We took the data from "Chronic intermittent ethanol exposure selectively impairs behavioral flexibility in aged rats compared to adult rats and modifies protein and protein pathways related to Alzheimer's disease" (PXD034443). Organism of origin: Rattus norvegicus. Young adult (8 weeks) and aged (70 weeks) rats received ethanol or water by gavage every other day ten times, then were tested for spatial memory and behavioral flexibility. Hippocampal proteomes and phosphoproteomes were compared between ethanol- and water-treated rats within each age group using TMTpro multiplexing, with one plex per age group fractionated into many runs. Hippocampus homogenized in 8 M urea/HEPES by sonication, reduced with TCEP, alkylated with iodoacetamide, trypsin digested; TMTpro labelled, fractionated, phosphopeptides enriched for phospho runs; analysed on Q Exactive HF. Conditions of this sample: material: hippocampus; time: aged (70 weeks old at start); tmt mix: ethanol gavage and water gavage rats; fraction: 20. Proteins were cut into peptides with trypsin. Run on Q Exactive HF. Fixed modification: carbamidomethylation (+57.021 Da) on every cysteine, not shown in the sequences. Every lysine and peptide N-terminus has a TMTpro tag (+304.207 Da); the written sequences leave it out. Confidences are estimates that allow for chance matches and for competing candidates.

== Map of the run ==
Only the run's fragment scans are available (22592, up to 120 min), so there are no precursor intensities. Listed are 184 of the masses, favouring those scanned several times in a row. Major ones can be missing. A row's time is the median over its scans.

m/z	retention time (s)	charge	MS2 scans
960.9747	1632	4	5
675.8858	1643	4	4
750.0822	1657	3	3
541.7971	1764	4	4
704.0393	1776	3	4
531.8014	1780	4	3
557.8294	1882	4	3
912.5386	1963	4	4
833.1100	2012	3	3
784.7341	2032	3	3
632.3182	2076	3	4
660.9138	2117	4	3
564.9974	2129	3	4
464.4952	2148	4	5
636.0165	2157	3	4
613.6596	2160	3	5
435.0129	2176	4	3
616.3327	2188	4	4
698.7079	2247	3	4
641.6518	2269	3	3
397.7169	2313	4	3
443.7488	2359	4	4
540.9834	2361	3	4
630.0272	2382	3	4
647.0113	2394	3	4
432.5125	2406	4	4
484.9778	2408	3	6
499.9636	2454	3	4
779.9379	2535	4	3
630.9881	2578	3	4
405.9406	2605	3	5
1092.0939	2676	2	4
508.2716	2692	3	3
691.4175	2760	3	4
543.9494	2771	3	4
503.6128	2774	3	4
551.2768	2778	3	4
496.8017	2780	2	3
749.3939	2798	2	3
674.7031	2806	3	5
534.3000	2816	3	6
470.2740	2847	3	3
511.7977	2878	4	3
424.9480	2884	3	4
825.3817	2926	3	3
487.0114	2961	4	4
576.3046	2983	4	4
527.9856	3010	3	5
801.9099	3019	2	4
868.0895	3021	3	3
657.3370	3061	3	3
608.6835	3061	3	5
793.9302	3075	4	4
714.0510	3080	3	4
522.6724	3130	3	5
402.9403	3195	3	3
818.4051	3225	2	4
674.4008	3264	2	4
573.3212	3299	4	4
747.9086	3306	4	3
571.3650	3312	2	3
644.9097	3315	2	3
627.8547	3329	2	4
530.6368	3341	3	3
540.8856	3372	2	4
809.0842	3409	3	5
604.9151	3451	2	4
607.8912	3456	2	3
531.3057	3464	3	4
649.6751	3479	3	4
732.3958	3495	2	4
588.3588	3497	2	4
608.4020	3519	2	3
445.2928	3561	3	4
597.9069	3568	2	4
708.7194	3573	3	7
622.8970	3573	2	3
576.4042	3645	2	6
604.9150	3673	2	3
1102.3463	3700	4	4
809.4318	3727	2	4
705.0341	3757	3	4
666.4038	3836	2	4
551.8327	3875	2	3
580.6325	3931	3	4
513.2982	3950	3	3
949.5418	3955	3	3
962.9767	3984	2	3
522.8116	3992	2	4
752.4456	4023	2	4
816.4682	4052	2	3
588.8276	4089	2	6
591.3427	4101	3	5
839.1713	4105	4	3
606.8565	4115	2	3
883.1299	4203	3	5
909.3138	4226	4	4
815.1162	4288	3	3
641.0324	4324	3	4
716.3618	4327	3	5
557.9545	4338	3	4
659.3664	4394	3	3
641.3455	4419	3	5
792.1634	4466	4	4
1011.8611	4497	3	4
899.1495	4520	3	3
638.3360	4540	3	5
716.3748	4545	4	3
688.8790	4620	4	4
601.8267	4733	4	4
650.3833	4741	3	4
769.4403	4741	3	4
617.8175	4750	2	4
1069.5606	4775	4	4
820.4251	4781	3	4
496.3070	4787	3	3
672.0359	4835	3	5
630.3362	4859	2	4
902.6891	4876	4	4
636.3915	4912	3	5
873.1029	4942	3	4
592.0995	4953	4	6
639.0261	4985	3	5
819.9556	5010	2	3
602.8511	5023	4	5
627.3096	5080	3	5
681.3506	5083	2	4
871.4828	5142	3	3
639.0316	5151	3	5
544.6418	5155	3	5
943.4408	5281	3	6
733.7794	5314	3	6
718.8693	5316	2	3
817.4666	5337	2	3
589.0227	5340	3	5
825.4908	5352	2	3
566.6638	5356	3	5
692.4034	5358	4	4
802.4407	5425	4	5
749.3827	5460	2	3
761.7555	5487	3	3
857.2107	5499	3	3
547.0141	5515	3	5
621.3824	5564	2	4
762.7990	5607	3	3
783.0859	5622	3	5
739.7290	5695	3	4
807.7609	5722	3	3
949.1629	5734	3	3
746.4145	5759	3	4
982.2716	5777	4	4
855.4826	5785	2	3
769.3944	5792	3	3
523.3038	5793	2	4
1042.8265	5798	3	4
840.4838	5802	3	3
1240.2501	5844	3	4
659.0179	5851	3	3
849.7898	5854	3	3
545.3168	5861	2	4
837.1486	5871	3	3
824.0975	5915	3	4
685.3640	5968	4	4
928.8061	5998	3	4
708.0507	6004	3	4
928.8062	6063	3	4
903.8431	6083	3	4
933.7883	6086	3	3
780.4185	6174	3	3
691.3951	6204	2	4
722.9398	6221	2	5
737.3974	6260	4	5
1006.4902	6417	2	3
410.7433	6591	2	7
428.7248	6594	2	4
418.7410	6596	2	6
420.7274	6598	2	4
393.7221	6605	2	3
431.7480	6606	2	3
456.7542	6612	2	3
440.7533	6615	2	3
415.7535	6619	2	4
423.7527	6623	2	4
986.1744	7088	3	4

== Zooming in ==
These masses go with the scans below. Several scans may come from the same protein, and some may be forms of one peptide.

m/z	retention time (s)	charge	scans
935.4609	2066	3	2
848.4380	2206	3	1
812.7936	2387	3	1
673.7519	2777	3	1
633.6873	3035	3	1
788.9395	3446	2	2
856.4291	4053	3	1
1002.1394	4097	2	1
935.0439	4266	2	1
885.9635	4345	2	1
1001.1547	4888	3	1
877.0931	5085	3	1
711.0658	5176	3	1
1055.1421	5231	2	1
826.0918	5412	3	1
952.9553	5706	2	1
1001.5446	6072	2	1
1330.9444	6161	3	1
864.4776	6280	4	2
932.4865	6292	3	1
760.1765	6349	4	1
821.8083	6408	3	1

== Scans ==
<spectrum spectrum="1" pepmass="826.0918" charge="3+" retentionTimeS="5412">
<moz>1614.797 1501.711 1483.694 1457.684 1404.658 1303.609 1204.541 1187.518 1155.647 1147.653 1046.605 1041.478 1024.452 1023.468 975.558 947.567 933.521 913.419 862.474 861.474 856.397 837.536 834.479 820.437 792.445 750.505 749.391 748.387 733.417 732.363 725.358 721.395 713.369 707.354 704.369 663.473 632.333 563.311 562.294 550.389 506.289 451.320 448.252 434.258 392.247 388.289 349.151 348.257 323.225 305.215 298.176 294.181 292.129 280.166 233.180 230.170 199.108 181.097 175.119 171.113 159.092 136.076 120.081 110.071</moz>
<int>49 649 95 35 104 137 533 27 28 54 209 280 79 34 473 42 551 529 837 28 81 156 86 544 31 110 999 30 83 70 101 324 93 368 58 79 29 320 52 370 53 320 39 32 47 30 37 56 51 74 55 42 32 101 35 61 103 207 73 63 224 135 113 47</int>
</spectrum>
Proposed peptide: SNGWILPTVYQGMYNATTR (very high, 99%)
Protein: Aflatoxin B1 aldehyde reductase member 2 (Akr7a2, Q8CG45)
Identified fragments: 175.119 y1, 448.252 y4, 562.294 y5, 725.358 y6, 856.397 y7, 913.419 y8, 1041.478 y9, 1204.541 y10, 1303.609 y11, 1404.658 y12, 1501.711 y13, 1614.797 y14, 392.247 b1, 506.289 b2, 563.311 b3, 749.391 b4, 862.474 b5, 975.558 b6, 707.354 y6-H2O, 1023.468 y9-H2O, 1024.452 y9-NH3, 1187.518 y10-NH3, 1483.694 y13-H2O, 732.363 b4-NH3, 1155.647 b8-H2O, 721.395 a4, 834.479 a5, 947.567 a6, 171.113 PT-CO internal, 181.097 PT-H2O internal, 199.108 PT internal, 280.166 PTV-H2O internal, 292.129 YQ internal, 298.176 PTV internal, 349.151 YQG internal, 136.076 immonium Y, 159.092 immonium W, 305.215 cleaved tag
Apparently also in the isolation window: EASDIILTDDNFSSIVK, 3+, precursor 825.79. Ions: 451.320 y1, 550.389 y2, 663.473 y3, 750.505 y4, 820.437 b5, 837.536 y5, 933.521 b6, 1046.605 b7, 1147.653 b8

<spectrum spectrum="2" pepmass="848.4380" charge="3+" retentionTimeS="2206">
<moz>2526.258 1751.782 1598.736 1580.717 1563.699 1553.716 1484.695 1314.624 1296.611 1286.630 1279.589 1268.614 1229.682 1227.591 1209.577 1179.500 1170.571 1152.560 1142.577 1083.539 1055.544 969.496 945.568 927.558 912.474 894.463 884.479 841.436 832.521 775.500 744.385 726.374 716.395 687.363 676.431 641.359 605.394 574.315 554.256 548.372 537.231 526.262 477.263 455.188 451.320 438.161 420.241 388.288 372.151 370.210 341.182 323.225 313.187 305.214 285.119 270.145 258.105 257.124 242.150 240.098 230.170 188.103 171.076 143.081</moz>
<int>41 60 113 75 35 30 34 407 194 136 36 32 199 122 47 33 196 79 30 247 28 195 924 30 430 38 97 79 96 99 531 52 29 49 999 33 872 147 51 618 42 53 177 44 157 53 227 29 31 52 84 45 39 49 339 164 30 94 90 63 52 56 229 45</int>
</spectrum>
Proposed peptide: DGPP(ox)GPAGNSGSP(ox)GNP(ox)GVAGPK (moderate, 75%)
Protein: Collagen alpha-1(III) chain (Col3a1, P13941), if the peptide is right
Identified fragments: 451.320 y1, 548.372 y2, 605.394 y3, 676.431 y4, 775.500 y5, 832.521 y6, 945.568 y7, 1229.682 y10, 420.241 b1, 477.263 b2, 574.315 b3, 687.363 b4, 744.385 b5, 841.436 b6, 912.474 b7, 969.496 b8, 1083.539 b9, 1170.571 b10, 1227.591 b11, 1314.624 b12, 1484.695 b14, 1598.736 b15, 726.374 b5-H2O, 894.463 b7-H2O, 1152.560 b10-H2O, 1209.577 b11-H2O, 1296.611 b12-H2O, 1580.717 b15-H2O, 1751.782 b17-NH3, 716.395 a5, 884.479 a7, 1055.544 a9, 1142.577 a10, 1286.630 a12, 143.081 P(ox)G-CO internal, 171.076 P(ox)G internal, 270.145 P(ox)GV internal, 285.119 P(ox)GN internal, 341.182 P(ox)GVA internal, 372.151 SP(ox)GN internal, 455.188 P(ox)GNP(ox)G internal, 554.256 P(ox)GNP(ox)GV internal, 305.214 cleaved tag

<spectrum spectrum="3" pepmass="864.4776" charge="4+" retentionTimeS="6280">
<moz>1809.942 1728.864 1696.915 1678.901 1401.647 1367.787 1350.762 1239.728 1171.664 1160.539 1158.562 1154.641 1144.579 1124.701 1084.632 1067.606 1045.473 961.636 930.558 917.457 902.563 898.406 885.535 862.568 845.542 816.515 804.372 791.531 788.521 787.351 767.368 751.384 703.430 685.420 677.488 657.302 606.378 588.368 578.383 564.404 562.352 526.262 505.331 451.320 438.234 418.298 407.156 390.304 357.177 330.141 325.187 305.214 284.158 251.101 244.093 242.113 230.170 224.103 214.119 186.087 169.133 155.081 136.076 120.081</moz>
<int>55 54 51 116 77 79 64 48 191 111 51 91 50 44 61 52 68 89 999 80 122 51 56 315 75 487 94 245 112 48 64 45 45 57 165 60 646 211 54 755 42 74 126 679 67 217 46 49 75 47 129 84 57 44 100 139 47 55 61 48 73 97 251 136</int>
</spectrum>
Proposed peptide: ISTPLNPGSPVSNQMFIQDYVANLLK (very high, 99%)
Protein: Exportin-1 (Xpo1, Q80U96)
Identified fragments: 451.320 y1, 564.404 y2, 677.488 y3, 791.531 y4, 862.568 y5, 961.636 y6, 1124.701 y7, 1239.728 y8, 418.298 b1, 505.331 b2, 606.378 b3, 703.430 b4, 816.515 b5, 930.558 b6, 1084.632 b8, 1171.664 b9, 1367.787 b11, 1696.915 b14, 845.542 y5-NH3, 588.368 b3-H2O, 685.420 b4-H2O, 1067.606 b8-NH3, 1154.641 b9-NH3, 1350.762 b11-NH3, 1678.901 b14-H2O, 1809.942 b15-H2O, 390.304 a1, 578.383 a3, 788.521 a5, 902.563 a6, 155.081 PG internal, 186.087 AN internal, 224.103 PGS-H2O internal, 242.113 PGS internal, 244.093 QD internal, 325.187 PLN internal, 330.141 SNQ internal, 357.177 IQD internal, 407.156 QDY internal, 438.234 PGSPV internal, 526.262 PVSNQ internal, 657.302 PVSNQM internal, 120.081 immonium F, 136.076 immonium Y, 305.214 cleaved tag

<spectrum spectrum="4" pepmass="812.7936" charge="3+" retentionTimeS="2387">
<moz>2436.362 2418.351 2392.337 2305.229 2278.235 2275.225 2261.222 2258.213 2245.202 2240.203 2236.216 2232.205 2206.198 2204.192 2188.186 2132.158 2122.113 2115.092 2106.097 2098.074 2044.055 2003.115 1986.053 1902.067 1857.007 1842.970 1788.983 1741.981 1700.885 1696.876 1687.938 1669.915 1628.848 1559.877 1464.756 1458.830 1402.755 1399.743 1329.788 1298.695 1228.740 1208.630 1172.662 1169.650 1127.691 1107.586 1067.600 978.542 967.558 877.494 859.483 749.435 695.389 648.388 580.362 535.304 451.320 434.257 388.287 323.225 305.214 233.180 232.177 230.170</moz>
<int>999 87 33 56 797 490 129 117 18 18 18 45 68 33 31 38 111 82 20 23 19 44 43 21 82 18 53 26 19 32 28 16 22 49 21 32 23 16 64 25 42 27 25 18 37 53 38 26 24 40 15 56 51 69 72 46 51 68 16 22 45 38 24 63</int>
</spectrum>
Proposed peptide: ETLTQTETTKDEK (very high, 99%)
Protein: Amyloid beta A4 precursor protein-binding family B member 1-interacting protein (Apbb1ip, A0ABK0L790)
Identified fragments: 451.320 y1, 580.362 y2, 695.389 y3, 1127.691 y4, 1228.740 y5, 1329.788 y6, 1458.830 y7, 1559.877 y8, 1687.938 y9, 1788.983 y10, 1902.067 y11, 2003.115 y12, 434.257 b1, 535.304 b2, 648.388 b3, 749.435 b4, 877.494 b5, 978.542 b6, 1107.586 b7, 1208.630 b8, 1741.981 b10, 1857.007 b11, 1986.053 b12, 1669.915 y9-H2O, 859.483 b5-H2O, 2436.362 prec, 305.214 cleaved tag

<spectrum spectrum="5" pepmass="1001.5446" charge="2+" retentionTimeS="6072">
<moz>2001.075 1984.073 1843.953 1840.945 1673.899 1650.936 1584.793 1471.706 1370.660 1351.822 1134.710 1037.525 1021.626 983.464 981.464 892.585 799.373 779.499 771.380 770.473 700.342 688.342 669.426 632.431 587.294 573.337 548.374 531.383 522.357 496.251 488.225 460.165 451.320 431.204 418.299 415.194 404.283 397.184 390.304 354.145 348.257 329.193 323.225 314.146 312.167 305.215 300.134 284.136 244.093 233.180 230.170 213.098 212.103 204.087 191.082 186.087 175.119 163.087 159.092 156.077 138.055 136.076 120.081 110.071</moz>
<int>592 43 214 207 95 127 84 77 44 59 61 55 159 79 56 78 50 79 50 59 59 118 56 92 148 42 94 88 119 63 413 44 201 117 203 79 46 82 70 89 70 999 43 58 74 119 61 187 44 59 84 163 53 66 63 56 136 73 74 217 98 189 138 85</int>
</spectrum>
Proposed peptide: LLTFLEISSSYDPGR (very high, 99%)
Protein: VPS39 subunit of HOPS complex (Vps39, A0A0G2KA50)
Identified fragments: 175.119 y1, 329.193 y3, 981.464 y9, 1370.660 y12, 1471.706 y13, 1584.793 y14, 418.299 b1, 531.383 b2, 632.431 b3, 779.499 b4, 892.585 b5, 1021.626 b6, 1134.710 b7, 1673.899 b12, 312.167 y3-NH3, 390.304 a1, 120.081 immonium F, 136.076 immonium Y, 305.215 cleaved tag

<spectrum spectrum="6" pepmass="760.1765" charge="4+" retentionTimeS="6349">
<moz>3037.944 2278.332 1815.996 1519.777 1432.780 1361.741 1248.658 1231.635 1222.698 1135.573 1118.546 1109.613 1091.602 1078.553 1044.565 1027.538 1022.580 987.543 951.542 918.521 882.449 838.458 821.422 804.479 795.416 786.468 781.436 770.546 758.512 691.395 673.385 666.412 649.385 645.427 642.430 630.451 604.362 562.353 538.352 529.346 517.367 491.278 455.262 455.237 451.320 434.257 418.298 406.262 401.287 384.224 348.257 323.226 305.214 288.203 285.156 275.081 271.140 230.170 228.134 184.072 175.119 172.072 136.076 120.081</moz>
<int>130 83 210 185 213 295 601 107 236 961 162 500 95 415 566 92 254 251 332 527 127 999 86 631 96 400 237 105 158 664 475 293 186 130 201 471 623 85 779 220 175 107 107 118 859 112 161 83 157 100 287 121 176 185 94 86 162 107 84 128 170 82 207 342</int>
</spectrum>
Proposed peptide: EGISINCGLLALGNVISALGDQSK (very high, 99%)
Protein: Kinesin-like protein KIF21B (Kif21b, F1M5N7)
Identified fragments: 451.320 y1, 538.352 y2, 666.412 y3, 781.436 y4, 838.458 y5, 951.542 y6, 1022.580 y7, 1109.613 y8, 1222.698 y9, 434.257 b1, 491.278 b2, 604.362 b3, 691.395 b4, 804.479 b5, 918.521 b6, 1078.553 b7, 1135.573 b8, 1248.658 b9, 1361.741 b10, 1432.780 b11, 1815.996 b15, 649.385 y3-NH3, 1091.602 y8-H2O, 673.385 b4-H2O, 786.468 b5-H2O, 1118.546 b8-NH3, 1231.635 b9-NH3, 406.262 a1, 172.072 GN internal, 228.134 IN internal, 271.140 GNV internal, 275.081 NC internal, 285.156 LGN internal, 384.224 LGNV internal, 305.214 cleaved tag

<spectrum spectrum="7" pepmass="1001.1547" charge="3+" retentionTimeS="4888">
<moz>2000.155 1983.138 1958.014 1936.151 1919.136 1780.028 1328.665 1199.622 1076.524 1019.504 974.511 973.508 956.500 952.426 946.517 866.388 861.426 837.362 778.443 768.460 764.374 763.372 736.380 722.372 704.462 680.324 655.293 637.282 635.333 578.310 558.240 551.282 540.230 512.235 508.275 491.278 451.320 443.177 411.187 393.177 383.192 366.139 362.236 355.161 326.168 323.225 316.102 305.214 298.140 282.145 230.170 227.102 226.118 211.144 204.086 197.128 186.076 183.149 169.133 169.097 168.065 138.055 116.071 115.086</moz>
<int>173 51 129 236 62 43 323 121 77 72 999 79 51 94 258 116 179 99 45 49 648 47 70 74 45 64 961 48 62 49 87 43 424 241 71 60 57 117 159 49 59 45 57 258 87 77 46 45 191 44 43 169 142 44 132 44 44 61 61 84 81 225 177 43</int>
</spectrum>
Proposed peptide: GESGEPLPQEPVEGEPLPAEPPSEEP (very high, 99%)
Protein: Conserved oligomeric Golgi complex subunit 8 (Cog8, A6IYY8)
Identified fragments: 116.071 y1, 558.240 y5, 655.293 y6, 952.426 y9, 362.236 b1, 491.278 b2, 578.310 b3, 635.333 b4, 764.374 b5, 861.426 b6, 974.511 b7, 1199.622 b9, 1328.665 b10, 227.102 y2-H2O, 443.177 y4-H2O, 540.230 y5-H2O, 637.282 y6-H2O, 837.362 y8-H2O, 956.500 b7-H2O, 736.380 a5, 946.517 a7, 169.097 PA internal, 169.133 PV-CO internal, 183.149 PL-CO internal, 197.128 PV internal, 211.144 PL internal, 226.118 PQ internal, 282.145 PPS internal, 298.140 PAE internal, 326.168 EPV internal, 355.161 PQE internal, 383.192 PVEG internal, 411.187 EPPS internal, 508.275 PLPAE internal, 512.235 PVEGE internal, 551.282 PQEPV internal, 680.324 PQEPVE internal, 305.214 cleaved tag

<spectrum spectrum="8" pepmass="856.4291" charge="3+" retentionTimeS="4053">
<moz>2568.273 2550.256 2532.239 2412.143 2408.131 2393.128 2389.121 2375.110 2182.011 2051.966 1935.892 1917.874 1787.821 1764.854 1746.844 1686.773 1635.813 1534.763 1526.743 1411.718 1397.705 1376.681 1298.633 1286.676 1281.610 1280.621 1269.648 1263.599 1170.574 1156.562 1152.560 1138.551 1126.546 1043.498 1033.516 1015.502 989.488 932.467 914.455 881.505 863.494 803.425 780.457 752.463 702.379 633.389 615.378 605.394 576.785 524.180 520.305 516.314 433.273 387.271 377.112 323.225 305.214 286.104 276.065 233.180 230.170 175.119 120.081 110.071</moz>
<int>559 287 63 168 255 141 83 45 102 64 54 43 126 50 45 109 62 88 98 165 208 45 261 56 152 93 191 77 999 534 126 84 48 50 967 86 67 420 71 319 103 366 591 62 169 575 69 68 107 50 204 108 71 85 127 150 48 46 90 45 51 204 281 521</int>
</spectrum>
Proposed peptide: GASLFTCDLQHTETGEEVLR (very high, 99%)
Protein: VPS39 subunit of HOPS complex (Vps39, A0A0G2KA50)
Identified fragments: 175.119 y1, 387.271 y3, 516.314 y4, 702.379 y6, 803.425 y7, 932.467 y8, 1033.516 y9, 1170.574 y10, 1298.633 y11, 1411.718 y12, 1526.743 y13, 1686.773 y14, 1787.821 y15, 433.273 b2, 520.305 b3, 633.389 b4, 780.457 b5, 881.505 b6, 1156.562 b8, 1269.648 b9, 1397.705 b10, 1534.763 b11, 1635.813 b12, 1764.854 b13, 2051.966 b16, 914.455 y8-H2O, 1015.502 y9-H2O, 1152.560 y10-H2O, 576.785 y10-H2O++, 1280.621 y11-H2O, 1281.610 y11-NH3, 1917.874 y16-NH3, 615.378 b4-H2O, 863.494 b6-H2O, 1138.551 b8-H2O, 1746.844 b13-H2O, 605.394 a4, 752.463 a5, 276.065 CD internal, 377.112 TCD internal, 524.180 FTCD internal, 110.071 immonium H, 120.081 immonium F, 305.214 cleaved tag

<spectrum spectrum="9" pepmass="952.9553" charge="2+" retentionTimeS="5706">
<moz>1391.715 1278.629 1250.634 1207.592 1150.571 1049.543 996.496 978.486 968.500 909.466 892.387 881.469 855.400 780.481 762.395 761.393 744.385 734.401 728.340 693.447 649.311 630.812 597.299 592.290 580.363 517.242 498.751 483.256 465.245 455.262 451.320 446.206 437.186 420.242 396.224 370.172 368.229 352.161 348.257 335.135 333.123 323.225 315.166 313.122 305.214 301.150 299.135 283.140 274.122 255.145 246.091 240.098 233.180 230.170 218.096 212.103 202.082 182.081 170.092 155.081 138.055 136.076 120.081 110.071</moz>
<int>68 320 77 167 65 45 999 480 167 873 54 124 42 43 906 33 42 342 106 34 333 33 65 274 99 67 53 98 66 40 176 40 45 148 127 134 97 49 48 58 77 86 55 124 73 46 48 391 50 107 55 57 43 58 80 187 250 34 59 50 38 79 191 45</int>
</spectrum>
Proposed peptide: DGDGIFSPGGAISNMY (very high, 99%)
Protein: Glutamate decarboxylase 1 (Gad1, P18088)
Identified fragments: 182.081 y1, 313.122 y2, 420.242 b1, 592.290 b3, 649.311 b4, 762.395 b5, 909.466 b6, 996.496 b7, 1150.571 b9, 1207.592 b10, 1278.629 b11, 1391.715 b12, 892.387 y9-NH3, 744.385 b5-H2O, 978.486 b7-H2O, 734.401 a5, 881.469 a6, 968.500 a7, 1250.634 a11, 155.081 PG internal, 202.082 SN internal, 212.103 PGG internal, 218.096 NM-CO internal, 246.091 NM internal, 283.140 PGGA internal, 299.135 SPGG internal, 315.166 ISN internal, 333.123 SNM internal, 396.224 PGGAI internal, 446.206 ISNM internal, 483.256 PGGAIS internal, 120.081 immonium F, 136.076 immonium Y, 305.214 cleaved tag

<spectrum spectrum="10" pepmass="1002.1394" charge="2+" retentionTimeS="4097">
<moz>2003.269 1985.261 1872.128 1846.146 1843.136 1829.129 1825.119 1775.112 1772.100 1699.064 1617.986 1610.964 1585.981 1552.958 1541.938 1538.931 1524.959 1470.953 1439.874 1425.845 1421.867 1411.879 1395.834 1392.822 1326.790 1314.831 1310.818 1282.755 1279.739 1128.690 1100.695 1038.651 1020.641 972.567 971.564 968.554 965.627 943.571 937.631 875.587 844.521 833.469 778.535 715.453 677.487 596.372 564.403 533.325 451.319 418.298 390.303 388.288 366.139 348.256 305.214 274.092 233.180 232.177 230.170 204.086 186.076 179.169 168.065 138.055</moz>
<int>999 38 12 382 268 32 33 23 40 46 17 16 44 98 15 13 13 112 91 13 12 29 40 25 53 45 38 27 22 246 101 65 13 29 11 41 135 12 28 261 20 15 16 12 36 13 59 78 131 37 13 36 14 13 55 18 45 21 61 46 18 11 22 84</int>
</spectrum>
Proposed peptide: LDKYPTLLK (very high, 99%)
Protein: Rho guanine nucleotide exchange factor 7 (Arhgef7, O55043)
Identified fragments: 451.319 y1, 564.403 y2, 677.487 y3, 778.535 y4, 875.587 y5, 1038.651 y6, 1470.953 y7, 1585.981 y8, 418.298 b1, 533.325 b2, 965.627 b3, 1128.690 b4, 1326.790 b6, 1439.874 b7, 1552.958 b8, 1020.641 y6-H2O, 1421.867 b7-H2O, 390.303 a1, 937.631 a3, 1100.695 a4, 1411.879 a7, 1524.959 a8, 2003.269 prec, 305.214 cleaved tag

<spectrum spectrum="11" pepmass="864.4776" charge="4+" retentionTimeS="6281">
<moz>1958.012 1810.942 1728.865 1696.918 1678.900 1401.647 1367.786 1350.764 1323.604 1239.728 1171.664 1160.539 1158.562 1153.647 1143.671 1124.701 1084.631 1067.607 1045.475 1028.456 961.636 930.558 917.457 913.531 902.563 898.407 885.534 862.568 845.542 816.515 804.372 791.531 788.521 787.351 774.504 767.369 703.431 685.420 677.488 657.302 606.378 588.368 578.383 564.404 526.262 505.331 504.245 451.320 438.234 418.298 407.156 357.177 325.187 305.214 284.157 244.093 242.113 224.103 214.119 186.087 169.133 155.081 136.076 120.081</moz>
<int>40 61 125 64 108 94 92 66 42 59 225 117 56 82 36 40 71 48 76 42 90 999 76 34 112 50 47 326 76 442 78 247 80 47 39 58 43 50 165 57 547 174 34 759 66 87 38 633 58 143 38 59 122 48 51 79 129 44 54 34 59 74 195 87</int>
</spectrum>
Same precursor as scan 3 and at about the same time. Recurring here: that scan's y1, y2, y3, y4, y5, y6, y7 and y8.
Proposed peptide: ISTPLNPGSPVSNQMFIQDYVANLLK (very high, 99%)
Protein: Exportin-1 (Xpo1, Q80U96)
Identified fragments: 451.320 y1, 564.404 y2, 677.488 y3, 791.531 y4, 862.568 y5, 961.636 y6, 1124.701 y7, 1239.728 y8, 418.298 b1, 505.331 b2, 606.378 b3, 703.431 b4, 816.515 b5, 930.558 b6, 1084.631 b8, 1171.664 b9, 1367.786 b11, 1696.918 b14, 774.504 y4-NH3, 845.542 y5-NH3, 588.368 b3-H2O, 685.420 b4-H2O, 913.531 b6-NH3, 1067.607 b8-NH3, 1153.647 b9-H2O, 1350.764 b11-NH3, 1678.900 b14-H2O, 1810.942 b15-NH3, 1958.012 b16-NH3, 578.383 a3, 788.521 a5, 902.563 a6, 1143.671 a9, 155.081 PG internal, 186.087 AN internal, 224.103 PGS-H2O internal, 242.113 PGS internal, 244.093 QD internal, 325.187 PLN internal, 357.177 IQD internal, 407.156 QDY internal, 438.234 PGSPV internal, 504.245 FIQD internal, 526.262 PVSNQ internal, 657.302 PVSNQM internal, 120.081 immonium F, 136.076 immonium Y, 305.214 cleaved tag

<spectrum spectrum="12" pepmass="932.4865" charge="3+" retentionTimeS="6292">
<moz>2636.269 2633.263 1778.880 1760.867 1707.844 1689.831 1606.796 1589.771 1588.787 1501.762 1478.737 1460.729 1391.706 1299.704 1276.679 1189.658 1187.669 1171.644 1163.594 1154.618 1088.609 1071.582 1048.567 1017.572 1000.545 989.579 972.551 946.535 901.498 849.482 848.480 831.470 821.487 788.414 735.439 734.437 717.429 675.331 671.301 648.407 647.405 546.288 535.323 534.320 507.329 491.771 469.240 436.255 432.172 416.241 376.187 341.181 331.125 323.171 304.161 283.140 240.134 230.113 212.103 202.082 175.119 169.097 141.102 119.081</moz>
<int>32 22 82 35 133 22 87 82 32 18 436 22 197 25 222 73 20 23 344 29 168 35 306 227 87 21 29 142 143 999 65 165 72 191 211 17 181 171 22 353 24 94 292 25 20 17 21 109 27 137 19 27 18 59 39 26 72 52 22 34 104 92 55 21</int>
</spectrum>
Proposed peptide: MVISNPAATQSDIDFLIEEIER (very high, 99%)
Protein: Glutamate decarboxylase 1 (Gad1, P18088)
Identified fragments: 175.119 y1, 304.161 y2, 546.288 y4, 675.331 y5, 788.414 y6, 901.498 y7, 1048.567 y8, 1163.594 y9, 1276.679 y10, 1391.706 y11, 1478.737 y12, 1606.796 y13, 1707.844 y14, 1778.880 y15, 436.255 b1, 535.323 b2, 648.407 b3, 735.439 b4, 849.482 b5, 946.535 b6, 1017.572 b7, 1088.609 b8, 1189.658 b9, 1460.729 y12-H2O, 1588.787 y13-H2O, 1589.771 y13-NH3, 1689.831 y14-H2O, 1760.867 y15-H2O, 717.429 b4-H2O, 831.470 b5-H2O, 1000.545 b7-NH3, 1071.582 b8-NH3, 1171.644 b9-H2O, 1299.704 b10-H2O, 1501.762 b12-H2O, 507.329 a2, 821.487 a5, 989.579 a7, 141.102 PA-CO internal, 169.097 PA internal, 202.082 SN internal, 212.103 NP internal, 230.113 TQ internal, 240.134 PAA internal, 283.140 NPA internal, 331.125 QSD internal, 341.181 PAAT internal, 376.187 IDF internal, 432.172 TQSD internal, 469.240 PAATQ internal

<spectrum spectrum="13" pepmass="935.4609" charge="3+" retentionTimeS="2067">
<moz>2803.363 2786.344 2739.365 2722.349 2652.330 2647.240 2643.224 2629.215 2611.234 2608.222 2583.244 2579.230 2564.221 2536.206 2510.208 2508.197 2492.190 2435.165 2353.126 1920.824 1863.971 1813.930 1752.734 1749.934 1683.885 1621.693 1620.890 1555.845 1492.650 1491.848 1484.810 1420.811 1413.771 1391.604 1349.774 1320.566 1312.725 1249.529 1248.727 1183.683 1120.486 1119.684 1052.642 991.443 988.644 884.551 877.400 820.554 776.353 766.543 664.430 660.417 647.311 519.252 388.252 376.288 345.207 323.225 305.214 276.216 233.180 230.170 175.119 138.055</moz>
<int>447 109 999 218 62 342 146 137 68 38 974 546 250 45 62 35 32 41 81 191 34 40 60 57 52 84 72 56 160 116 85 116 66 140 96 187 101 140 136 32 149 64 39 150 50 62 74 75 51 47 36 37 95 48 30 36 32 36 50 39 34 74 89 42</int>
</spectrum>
Proposed peptide: M(ox)KPAMETAAEENTEQSQER (very high, 99%)
Protein: Neuronal membrane glycoprotein M6-b (Gpm6b, Q9JJK1)
Identified fragments: 175.119 y1, 519.252 y4, 647.311 y5, 776.353 y6, 877.400 y7, 991.443 y8, 1120.486 y9, 1249.529 y10, 1320.566 y11, 1391.604 y12, 1492.650 y13, 1621.693 y14, 1752.734 y15, 1920.824 y17, 2353.126 y18, 884.551 b2, 1052.642 b4, 1183.683 b5, 1312.725 b6, 1413.771 b7, 1484.810 b8, 1555.845 b9, 1813.930 b11, 820.554 b2-CH4SO, 988.644 b4-CH4SO, 1119.684 b5-CH4SO, 1248.727 b6-CH4SO, 1349.774 b7-CH4SO, 1420.811 b8-CH4SO, 1491.848 b9-CH4SO, 1620.890 b10-CH4SO, 1749.934 b11-CH4SO, 1863.971 b12-CH4SO, 305.214 cleaved tag

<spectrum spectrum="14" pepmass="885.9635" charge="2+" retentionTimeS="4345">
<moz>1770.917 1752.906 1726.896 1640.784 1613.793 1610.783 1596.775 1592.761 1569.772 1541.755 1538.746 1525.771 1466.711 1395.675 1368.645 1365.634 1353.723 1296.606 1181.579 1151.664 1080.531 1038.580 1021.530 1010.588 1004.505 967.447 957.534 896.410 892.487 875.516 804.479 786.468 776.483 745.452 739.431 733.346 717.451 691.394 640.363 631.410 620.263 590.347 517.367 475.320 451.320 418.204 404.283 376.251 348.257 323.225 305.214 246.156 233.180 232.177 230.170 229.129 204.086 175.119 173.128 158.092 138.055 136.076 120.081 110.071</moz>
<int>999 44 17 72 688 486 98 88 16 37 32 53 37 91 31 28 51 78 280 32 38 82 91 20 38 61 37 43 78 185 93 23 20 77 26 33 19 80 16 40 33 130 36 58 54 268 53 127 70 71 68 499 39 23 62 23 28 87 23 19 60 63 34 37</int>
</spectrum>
Proposed peptide: AVDTLAYLSDGDAR (very high, 99%)
Protein: ATPase WRNIP1 (Wrnip1, Q8CG07)
Identified fragments: 175.119 y1, 246.156 y2, 418.204 y4, 620.263 y6, 733.346 y7, 896.410 y8, 967.447 y9, 1080.531 y10, 1181.579 y11, 1296.606 y12, 1395.675 y13, 376.251 b1, 475.320 b2, 590.347 b3, 691.394 b4, 804.479 b5, 875.516 b6, 1038.580 b7, 1151.664 b8, 1353.723 b10, 1525.771 b12, 158.092 y1-NH3, 229.129 y2-NH3, 786.468 b5-H2O, 348.257 a1, 776.483 a5, 1010.588 a7, 1770.917 prec, 136.076 immonium Y, 305.214 cleaved tag

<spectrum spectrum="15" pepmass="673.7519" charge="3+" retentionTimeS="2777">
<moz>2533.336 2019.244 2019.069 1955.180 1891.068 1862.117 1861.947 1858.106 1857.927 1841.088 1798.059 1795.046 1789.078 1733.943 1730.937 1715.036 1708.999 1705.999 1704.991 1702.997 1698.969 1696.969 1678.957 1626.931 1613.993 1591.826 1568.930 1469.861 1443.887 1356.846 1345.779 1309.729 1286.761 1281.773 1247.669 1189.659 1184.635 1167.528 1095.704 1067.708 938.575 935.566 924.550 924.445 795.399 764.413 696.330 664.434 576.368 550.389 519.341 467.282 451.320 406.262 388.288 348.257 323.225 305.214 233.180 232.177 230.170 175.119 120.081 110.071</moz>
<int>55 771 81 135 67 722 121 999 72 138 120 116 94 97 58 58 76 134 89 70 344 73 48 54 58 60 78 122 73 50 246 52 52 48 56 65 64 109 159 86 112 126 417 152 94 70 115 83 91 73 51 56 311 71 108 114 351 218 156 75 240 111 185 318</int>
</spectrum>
Proposed peptide: TGISKPYNVK (very high, 99%)
Protein: Synaptojanin-2 (Synj2, O55207)
Identified fragments: 451.320 y1, 550.389 y2, 664.434 y3, 924.550 y5, 1356.846 y6, 1443.887 y7, 1613.993 y9, 406.262 b1, 576.368 b3, 1095.704 b5, 1469.861 b8, 1568.930 b9, 1067.708 a5, 2019.244 prec, 305.214 cleaved tag

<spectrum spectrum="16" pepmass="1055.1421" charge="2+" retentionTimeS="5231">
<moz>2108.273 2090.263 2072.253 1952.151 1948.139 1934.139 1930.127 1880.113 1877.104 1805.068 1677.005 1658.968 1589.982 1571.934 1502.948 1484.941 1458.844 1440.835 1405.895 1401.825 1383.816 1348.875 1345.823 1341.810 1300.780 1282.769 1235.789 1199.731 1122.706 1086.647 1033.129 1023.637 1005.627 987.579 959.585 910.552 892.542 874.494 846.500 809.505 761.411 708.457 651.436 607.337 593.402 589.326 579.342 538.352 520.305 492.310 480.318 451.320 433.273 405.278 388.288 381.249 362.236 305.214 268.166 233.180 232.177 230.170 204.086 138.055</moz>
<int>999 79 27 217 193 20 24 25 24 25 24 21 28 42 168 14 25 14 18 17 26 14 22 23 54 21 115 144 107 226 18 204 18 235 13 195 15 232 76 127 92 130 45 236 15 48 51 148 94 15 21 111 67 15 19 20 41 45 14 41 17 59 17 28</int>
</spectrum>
Proposed peptide: GASSPGILVLTTGLSK (very high, 99%)
Protein: Rho guanine nucleotide exchange factor 7 (Arhgef7, O55043)
Identified fragments: 451.320 y1, 538.352 y2, 651.436 y3, 708.457 y4, 809.505 y5, 910.552 y6, 1023.637 y7, 1122.706 y8, 1235.789 y9, 1348.875 y10, 1405.895 y11, 1502.948 y12, 1589.982 y13, 1677.005 y14, 362.236 b1, 433.273 b2, 520.305 b3, 607.337 b4, 761.411 b6, 874.494 b7, 987.579 b8, 1086.647 b9, 1199.731 b10, 1300.780 b11, 1401.825 b12, 1458.844 b13, 1571.934 b14, 1658.968 b15, 892.542 y6-H2O, 1005.627 y7-H2O, 1484.941 y12-H2O, 589.326 b4-H2O, 1282.769 b11-H2O, 1383.816 b12-H2O, 1440.835 b13-H2O, 405.278 a2, 492.310 a3, 579.342 a4, 846.500 a7, 959.585 a8, 268.166 PGI internal, 381.249 PGIL internal, 480.318 PGILV internal, 593.402 PGILVL internal, 305.214 cleaved tag

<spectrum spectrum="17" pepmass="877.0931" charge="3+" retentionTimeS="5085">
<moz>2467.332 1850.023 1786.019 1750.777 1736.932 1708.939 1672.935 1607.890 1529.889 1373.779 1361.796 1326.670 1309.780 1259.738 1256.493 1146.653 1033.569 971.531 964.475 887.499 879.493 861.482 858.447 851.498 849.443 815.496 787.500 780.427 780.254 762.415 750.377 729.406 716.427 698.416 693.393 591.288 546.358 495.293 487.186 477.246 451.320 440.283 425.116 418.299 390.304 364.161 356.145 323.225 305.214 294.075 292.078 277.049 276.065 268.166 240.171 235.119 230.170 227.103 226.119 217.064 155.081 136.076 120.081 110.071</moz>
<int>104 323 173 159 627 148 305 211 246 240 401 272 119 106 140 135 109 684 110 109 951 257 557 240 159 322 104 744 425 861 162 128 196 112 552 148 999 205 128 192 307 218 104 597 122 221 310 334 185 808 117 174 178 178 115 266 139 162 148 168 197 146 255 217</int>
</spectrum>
Proposed peptide: LQM(ox)SVPGILNPHEIPEEMCD (very high, 99%)
Protein: Exportin-1 (Xpo1, Q80U96)
Identified fragments: 294.075 y2, 425.116 y3, 780.254 y6, 1256.493 y10, 1750.777 y15, 418.299 b1, 546.358 b2, 693.393 b3, 780.427 b4, 879.493 b5, 1033.569 b7, 1146.653 b8, 1259.738 b9, 1373.779 b10, 1607.890 b12, 1736.932 b13, 1850.023 b14, 276.065 y2-H2O, 716.427 b4-CH4SO, 762.415 b4-H2O, 815.496 b5-CH4SO, 861.482 b5-H2O, 1309.780 b10-CH4SO, 1672.935 b13-CH4SO, 1786.019 b14-CH4SO, 390.304 a1, 851.498 a5, 1708.939 a13, 155.081 PG internal, 227.103 PE internal, 235.119 PH internal, 268.166 PGI internal, 292.078 MC internal, 356.145 PEE internal, 364.161 PHE internal, 477.246 PHEI internal, 487.186 PEEM internal, 495.293 PGILN internal, 110.071 immonium H, 305.214 cleaved tag

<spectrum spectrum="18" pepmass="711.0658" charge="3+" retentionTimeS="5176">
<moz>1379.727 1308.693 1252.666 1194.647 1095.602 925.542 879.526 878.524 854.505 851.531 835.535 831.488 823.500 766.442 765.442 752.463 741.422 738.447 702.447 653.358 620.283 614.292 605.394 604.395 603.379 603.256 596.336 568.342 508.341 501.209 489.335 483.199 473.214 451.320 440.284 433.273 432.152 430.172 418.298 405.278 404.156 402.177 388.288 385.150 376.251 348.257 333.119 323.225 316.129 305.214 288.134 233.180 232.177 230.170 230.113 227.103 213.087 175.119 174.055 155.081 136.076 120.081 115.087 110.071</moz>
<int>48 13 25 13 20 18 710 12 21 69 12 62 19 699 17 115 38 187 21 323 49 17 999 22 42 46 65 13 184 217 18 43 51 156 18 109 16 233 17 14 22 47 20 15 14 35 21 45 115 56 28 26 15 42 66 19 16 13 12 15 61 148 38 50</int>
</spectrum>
Proposed peptide: QYGIIPW(diox)NAFPGK (high, 90%)
Protein: Neuronal membrane glycoprotein M6-b (Gpm6b, Q9JJK1)
Identified fragments: 451.320 y1, 508.341 y2, 605.394 y3, 752.463 y4, 823.500 y5, 1252.666 y8, 433.273 b1, 596.336 b2, 653.358 b3, 766.442 b4, 879.526 b5, 1194.647 b7, 1308.693 b8, 1379.727 b9, 405.278 a1, 568.342 a2, 738.447 a4, 851.531 a5, 155.081 PG internal, 288.134 PW(diox)-CO internal, 316.129 PW(diox) internal, 333.119 W(diox)N internal, 404.156 W(diox)NA internal, 430.172 PW(diox)N internal, 501.209 PW(diox)NA internal, 120.081 immonium F, 136.076 immonium Y, 305.214 cleaved tag

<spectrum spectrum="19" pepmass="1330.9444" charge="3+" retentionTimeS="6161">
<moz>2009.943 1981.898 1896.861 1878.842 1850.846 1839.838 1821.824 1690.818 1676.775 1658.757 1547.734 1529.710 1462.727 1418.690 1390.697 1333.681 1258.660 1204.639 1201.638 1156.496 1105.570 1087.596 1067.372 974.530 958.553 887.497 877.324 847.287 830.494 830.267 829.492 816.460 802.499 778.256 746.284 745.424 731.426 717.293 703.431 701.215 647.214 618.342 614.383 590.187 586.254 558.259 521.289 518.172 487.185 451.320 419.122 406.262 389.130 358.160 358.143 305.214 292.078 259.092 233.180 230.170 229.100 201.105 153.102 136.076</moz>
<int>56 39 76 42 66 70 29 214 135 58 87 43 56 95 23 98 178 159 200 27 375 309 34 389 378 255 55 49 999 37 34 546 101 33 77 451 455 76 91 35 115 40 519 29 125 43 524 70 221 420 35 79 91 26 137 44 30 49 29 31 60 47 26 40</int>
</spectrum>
Proposed peptide: TDPLVQENGCEEYGIMCPMEEVMSAAMYK (very high, 99%)
Protein: Oxidation resistance protein 1 (Oxr1, Q4V8B0)
Identified fragments: 451.320 y1, 614.383 y2, 745.424 y3, 816.460 y4, 887.497 y5, 974.530 y6, 1105.570 y7, 1204.639 y8, 1333.681 y9, 1462.727 y10, 1690.818 y12, 1850.846 y13, 1981.898 y14, 406.262 b1, 521.289 b2, 618.342 b3, 731.426 b4, 830.494 b5, 958.553 b6, 1087.596 b7, 1201.638 b8, 1258.660 b9, 1418.690 b10, 1547.734 b11, 1676.775 b12, 1839.838 b13, 1896.861 b14, 2009.943 b15, 1529.710 b11-H2O, 1658.757 b12-H2O, 1821.824 b13-H2O, 1878.842 b14-H2O, 703.431 a4, 802.499 a5, 1390.697 a10, 201.105 PM-CO internal, 229.100 PM internal, 259.092 EE internal, 292.078 MC internal, 358.143 PME internal, 358.160 EEV internal, 389.130 MCP internal, 419.122 CEE internal, 487.185 PMEE internal, 518.172 CPME internal, 586.254 PMEEV internal, 717.293 PMEEVM internal, 136.076 immonium Y, 305.214 cleaved tag

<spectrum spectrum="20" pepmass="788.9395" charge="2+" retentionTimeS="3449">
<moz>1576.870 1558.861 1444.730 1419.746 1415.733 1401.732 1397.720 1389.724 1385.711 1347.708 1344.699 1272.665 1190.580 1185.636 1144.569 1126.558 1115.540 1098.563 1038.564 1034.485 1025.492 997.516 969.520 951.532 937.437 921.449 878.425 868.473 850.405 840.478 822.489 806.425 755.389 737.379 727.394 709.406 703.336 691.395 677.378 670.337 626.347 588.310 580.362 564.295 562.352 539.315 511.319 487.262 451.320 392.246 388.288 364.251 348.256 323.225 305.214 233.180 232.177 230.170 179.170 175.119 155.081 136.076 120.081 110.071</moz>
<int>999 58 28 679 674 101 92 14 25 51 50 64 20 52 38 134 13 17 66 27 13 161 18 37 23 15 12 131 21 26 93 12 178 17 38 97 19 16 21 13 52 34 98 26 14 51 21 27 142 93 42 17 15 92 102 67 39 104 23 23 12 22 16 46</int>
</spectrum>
Proposed peptide: SFSELEEK (very high, 99%)
Protein: Serine/threonine-protein kinase ULK3 (Ulk3, D3ZHP7)
Identified fragments: 451.320 y1, 580.362 y2, 709.406 y3, 822.489 y4, 951.532 y5, 1038.564 y6, 1185.636 y7, 392.246 b1, 539.315 b2, 626.347 b3, 755.389 b4, 868.473 b5, 997.516 b6, 1126.558 b7, 562.352 y2-H2O, 691.395 y3-H2O, 737.379 b4-H2O, 364.251 a1, 511.319 a2, 727.394 a4, 840.478 a5, 969.520 a6, 1098.563 a7, 1576.870 prec, 120.081 immonium F, 305.214 cleaved tag

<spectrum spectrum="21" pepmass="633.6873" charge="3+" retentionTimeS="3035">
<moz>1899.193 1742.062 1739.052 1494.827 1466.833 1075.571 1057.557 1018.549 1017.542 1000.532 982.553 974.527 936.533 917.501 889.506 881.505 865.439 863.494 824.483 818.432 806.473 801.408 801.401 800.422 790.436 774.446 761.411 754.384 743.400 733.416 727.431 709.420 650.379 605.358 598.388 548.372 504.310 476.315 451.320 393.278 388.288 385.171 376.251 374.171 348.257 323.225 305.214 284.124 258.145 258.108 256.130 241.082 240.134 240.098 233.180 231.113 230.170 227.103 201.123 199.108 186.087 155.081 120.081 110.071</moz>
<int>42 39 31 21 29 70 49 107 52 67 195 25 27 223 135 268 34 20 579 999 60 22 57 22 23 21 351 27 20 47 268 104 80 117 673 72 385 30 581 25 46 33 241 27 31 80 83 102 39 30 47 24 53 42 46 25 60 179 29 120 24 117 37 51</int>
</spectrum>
Proposed peptide: AQEQGVTGPEFK (very high, 99%)
Protein: Kinesin-like protein KIF21B (Kif21b, F1M5N7)
Identified fragments: 451.320 y1, 598.388 y2, 727.431 y3, 824.483 y4, 881.505 y5, 982.553 y6, 376.251 b1, 504.310 b2, 761.411 b4, 818.432 b5, 917.501 b6, 1018.549 b7, 1075.571 b8, 709.420 y3-H2O, 806.473 y4-H2O, 863.494 y5-H2O, 743.400 b4-H2O, 800.422 b5-H2O, 801.408 b5-NH3, 1000.532 b7-H2O, 1057.557 b8-H2O, 348.257 a1, 476.315 a2, 605.358 a3, 733.416 a4, 790.436 a5, 889.506 a6, 155.081 GP internal, 186.087 QG internal, 199.108 PE-CO internal, 201.123 VT internal, 227.103 PE internal, 240.098 QE-H2O internal, 240.134 GVT-H2O internal, 256.130 TGP internal, 258.108 QE internal, 258.145 GVT internal, 284.124 GPE internal, 374.171 PEF internal, 385.171 TGPE internal, 120.081 immonium F, 305.214 cleaved tag

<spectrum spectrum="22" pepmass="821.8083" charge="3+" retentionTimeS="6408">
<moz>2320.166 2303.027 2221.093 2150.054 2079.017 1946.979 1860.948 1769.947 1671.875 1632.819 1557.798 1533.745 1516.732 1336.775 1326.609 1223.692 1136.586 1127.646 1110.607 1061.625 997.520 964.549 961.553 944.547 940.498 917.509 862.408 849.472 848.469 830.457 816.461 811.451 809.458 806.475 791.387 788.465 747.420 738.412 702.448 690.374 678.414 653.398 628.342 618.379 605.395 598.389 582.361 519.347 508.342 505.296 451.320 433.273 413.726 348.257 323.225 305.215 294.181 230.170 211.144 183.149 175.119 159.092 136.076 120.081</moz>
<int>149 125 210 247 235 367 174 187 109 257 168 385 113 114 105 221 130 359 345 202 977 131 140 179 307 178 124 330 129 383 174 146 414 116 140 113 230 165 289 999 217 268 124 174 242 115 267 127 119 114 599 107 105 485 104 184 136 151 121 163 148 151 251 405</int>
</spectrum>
Proposed peptide: M(ox)LLMMGLLLPLTYAMK (very high, 98%)
Protein: Cytochrome c-1 (Cyc1, D3ZFQ8)
Identified fragments: 451.320 y1, 582.361 y2, 653.398 y3, 816.461 y4, 917.509 y5, 1127.646 y7, 678.414 b3, 809.458 b4, 940.498 b5, 997.520 b6, 1110.607 b7, 1223.692 b8, 1336.775 b9, 136.076 immonium Y, 305.215 cleaved tag

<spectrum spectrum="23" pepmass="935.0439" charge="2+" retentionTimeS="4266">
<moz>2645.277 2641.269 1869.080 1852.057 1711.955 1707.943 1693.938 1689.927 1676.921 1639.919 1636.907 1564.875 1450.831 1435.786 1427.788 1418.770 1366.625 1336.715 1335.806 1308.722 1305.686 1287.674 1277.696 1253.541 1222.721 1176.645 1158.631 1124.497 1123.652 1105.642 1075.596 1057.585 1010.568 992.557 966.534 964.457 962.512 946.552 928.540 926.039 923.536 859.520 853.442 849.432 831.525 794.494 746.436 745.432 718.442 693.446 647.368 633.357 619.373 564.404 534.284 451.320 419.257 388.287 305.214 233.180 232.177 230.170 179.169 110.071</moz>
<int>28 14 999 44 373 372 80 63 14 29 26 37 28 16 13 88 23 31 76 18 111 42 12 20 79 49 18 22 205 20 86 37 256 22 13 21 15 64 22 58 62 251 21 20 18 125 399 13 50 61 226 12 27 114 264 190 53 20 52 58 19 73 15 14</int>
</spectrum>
Proposed peptide: NDLVISETELK (very high, 99%)
Protein: Adenylyl cyclase-associated protein 2 (Cap2, P52481)
Identified fragments: 451.320 y1, 564.404 y2, 693.446 y3, 794.494 y4, 923.536 y5, 1010.568 y6, 1123.652 y7, 1222.721 y8, 1335.806 y9, 1450.831 y10, 419.257 b1, 534.284 b2, 647.368 b3, 746.436 b4, 859.520 b5, 946.552 b6, 1075.596 b7, 1176.645 b8, 1305.686 b9, 1418.770 b10, 992.557 y6-H2O, 1105.642 y7-H2O, 928.540 b6-H2O, 1057.585 b7-H2O, 1158.631 b8-H2O, 1287.674 b9-H2O, 619.373 a3, 718.442 a4, 831.525 a5, 1277.696 a9, 926.039 prec-H2O++, 1869.080 prec, 305.214 cleaved tag

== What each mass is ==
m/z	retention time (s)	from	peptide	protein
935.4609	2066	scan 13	M(ox)KPAMETAAEENTEQSQER	Gpm6b
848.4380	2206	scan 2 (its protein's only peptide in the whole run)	DGPP(ox)GPAGNSGSP(ox)GNP(ox)GVAGPK (uncertain)	Col3a1, if the peptide is right (rests on one peptide)
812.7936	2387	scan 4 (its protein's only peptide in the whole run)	ETLTQTETTKDEK	Apbb1ip (rests on one peptide)
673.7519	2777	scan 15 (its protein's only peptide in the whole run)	TGISKPYNVK	Synj2 (rests on one peptide)
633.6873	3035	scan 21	AQEQGVTGPEFK	Kif21b
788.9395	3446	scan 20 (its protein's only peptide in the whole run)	SFSELEEK	Ulk3 (rests on one peptide)
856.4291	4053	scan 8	GASLFTCDLQHTETGEEVLR	Vps39
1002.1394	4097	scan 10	LDKYPTLLK	Arhgef7
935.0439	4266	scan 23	NDLVISETELK	Cap2
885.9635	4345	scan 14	AVDTLAYLSDGDAR	Wrnip1
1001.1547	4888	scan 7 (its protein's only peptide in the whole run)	GESGEPLPQEPVEGEPLPAEPPSEEP	Cog8 (rests on one peptide)
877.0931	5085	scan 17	LQM(ox)SVPGILNPHEIPEEMCD	Xpo1
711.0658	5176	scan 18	QYGIIPW(diox)NAFPGK	Gpm6b
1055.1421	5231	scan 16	GASSPGILVLTTGLSK	Arhgef7
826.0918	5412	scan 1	SNGWILPTVYQGMYNATTR	Akr7a2
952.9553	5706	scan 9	DGDGIFSPGGAISNMY	Gad1
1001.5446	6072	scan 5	LLTFLEISSSYDPGR	Vps39
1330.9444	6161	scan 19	TDPLVQENGCEEYGIMCPMEEVMSAAMYK	Oxr1
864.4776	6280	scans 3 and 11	ISTPLNPGSPVSNQMFIQDYVANLLK	Xpo1
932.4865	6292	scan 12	MVISNPAATQSDIDFLIEEIER	Gad1
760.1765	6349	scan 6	EGISINCGLLALGNVISALGDQSK	Kif21b
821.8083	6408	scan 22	M(ox)LLMMGLLLPLTYAMK	Cyc1

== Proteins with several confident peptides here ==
- Scans 3, 11 and 17: 2 peptides of Exportin-1 (Xpo1, Q80U96). These scans cover residues 958-983 and 1052-1071 of its 1071 residues.
- Scans 5 and 8: 2 peptides of VPS39 subunit of HOPS complex (Vps39, A0A0G2KA50). These scans cover residues 114-133 and 662-676 of its 884 residues.
- Scans 6 and 21: 2 peptides of Kinesin-like protein KIF21B (Kif21b, F1M5N7). These scans cover residues 131-142 and 293-316 of its 1634 residues.
- Scans 9 and 12: 2 peptides of Glutamate decarboxylase 1 (Gad1, P18088). These scans cover residues 242-257 and 567-588 of its 593 residues.
- Scans 10 and 16: 2 peptides of Rho guanine nucleotide exchange factor 7 (Arhgef7, O55043). These scans cover residues 212-227 and 232-240 of its 646 residues.
- Scans 13 and 18: 2 peptides of Neuronal membrane glycoprotein M6-b (Gpm6b, Q9JJK1). These scans cover residues 1-19 and 191-203 of its 265 residues.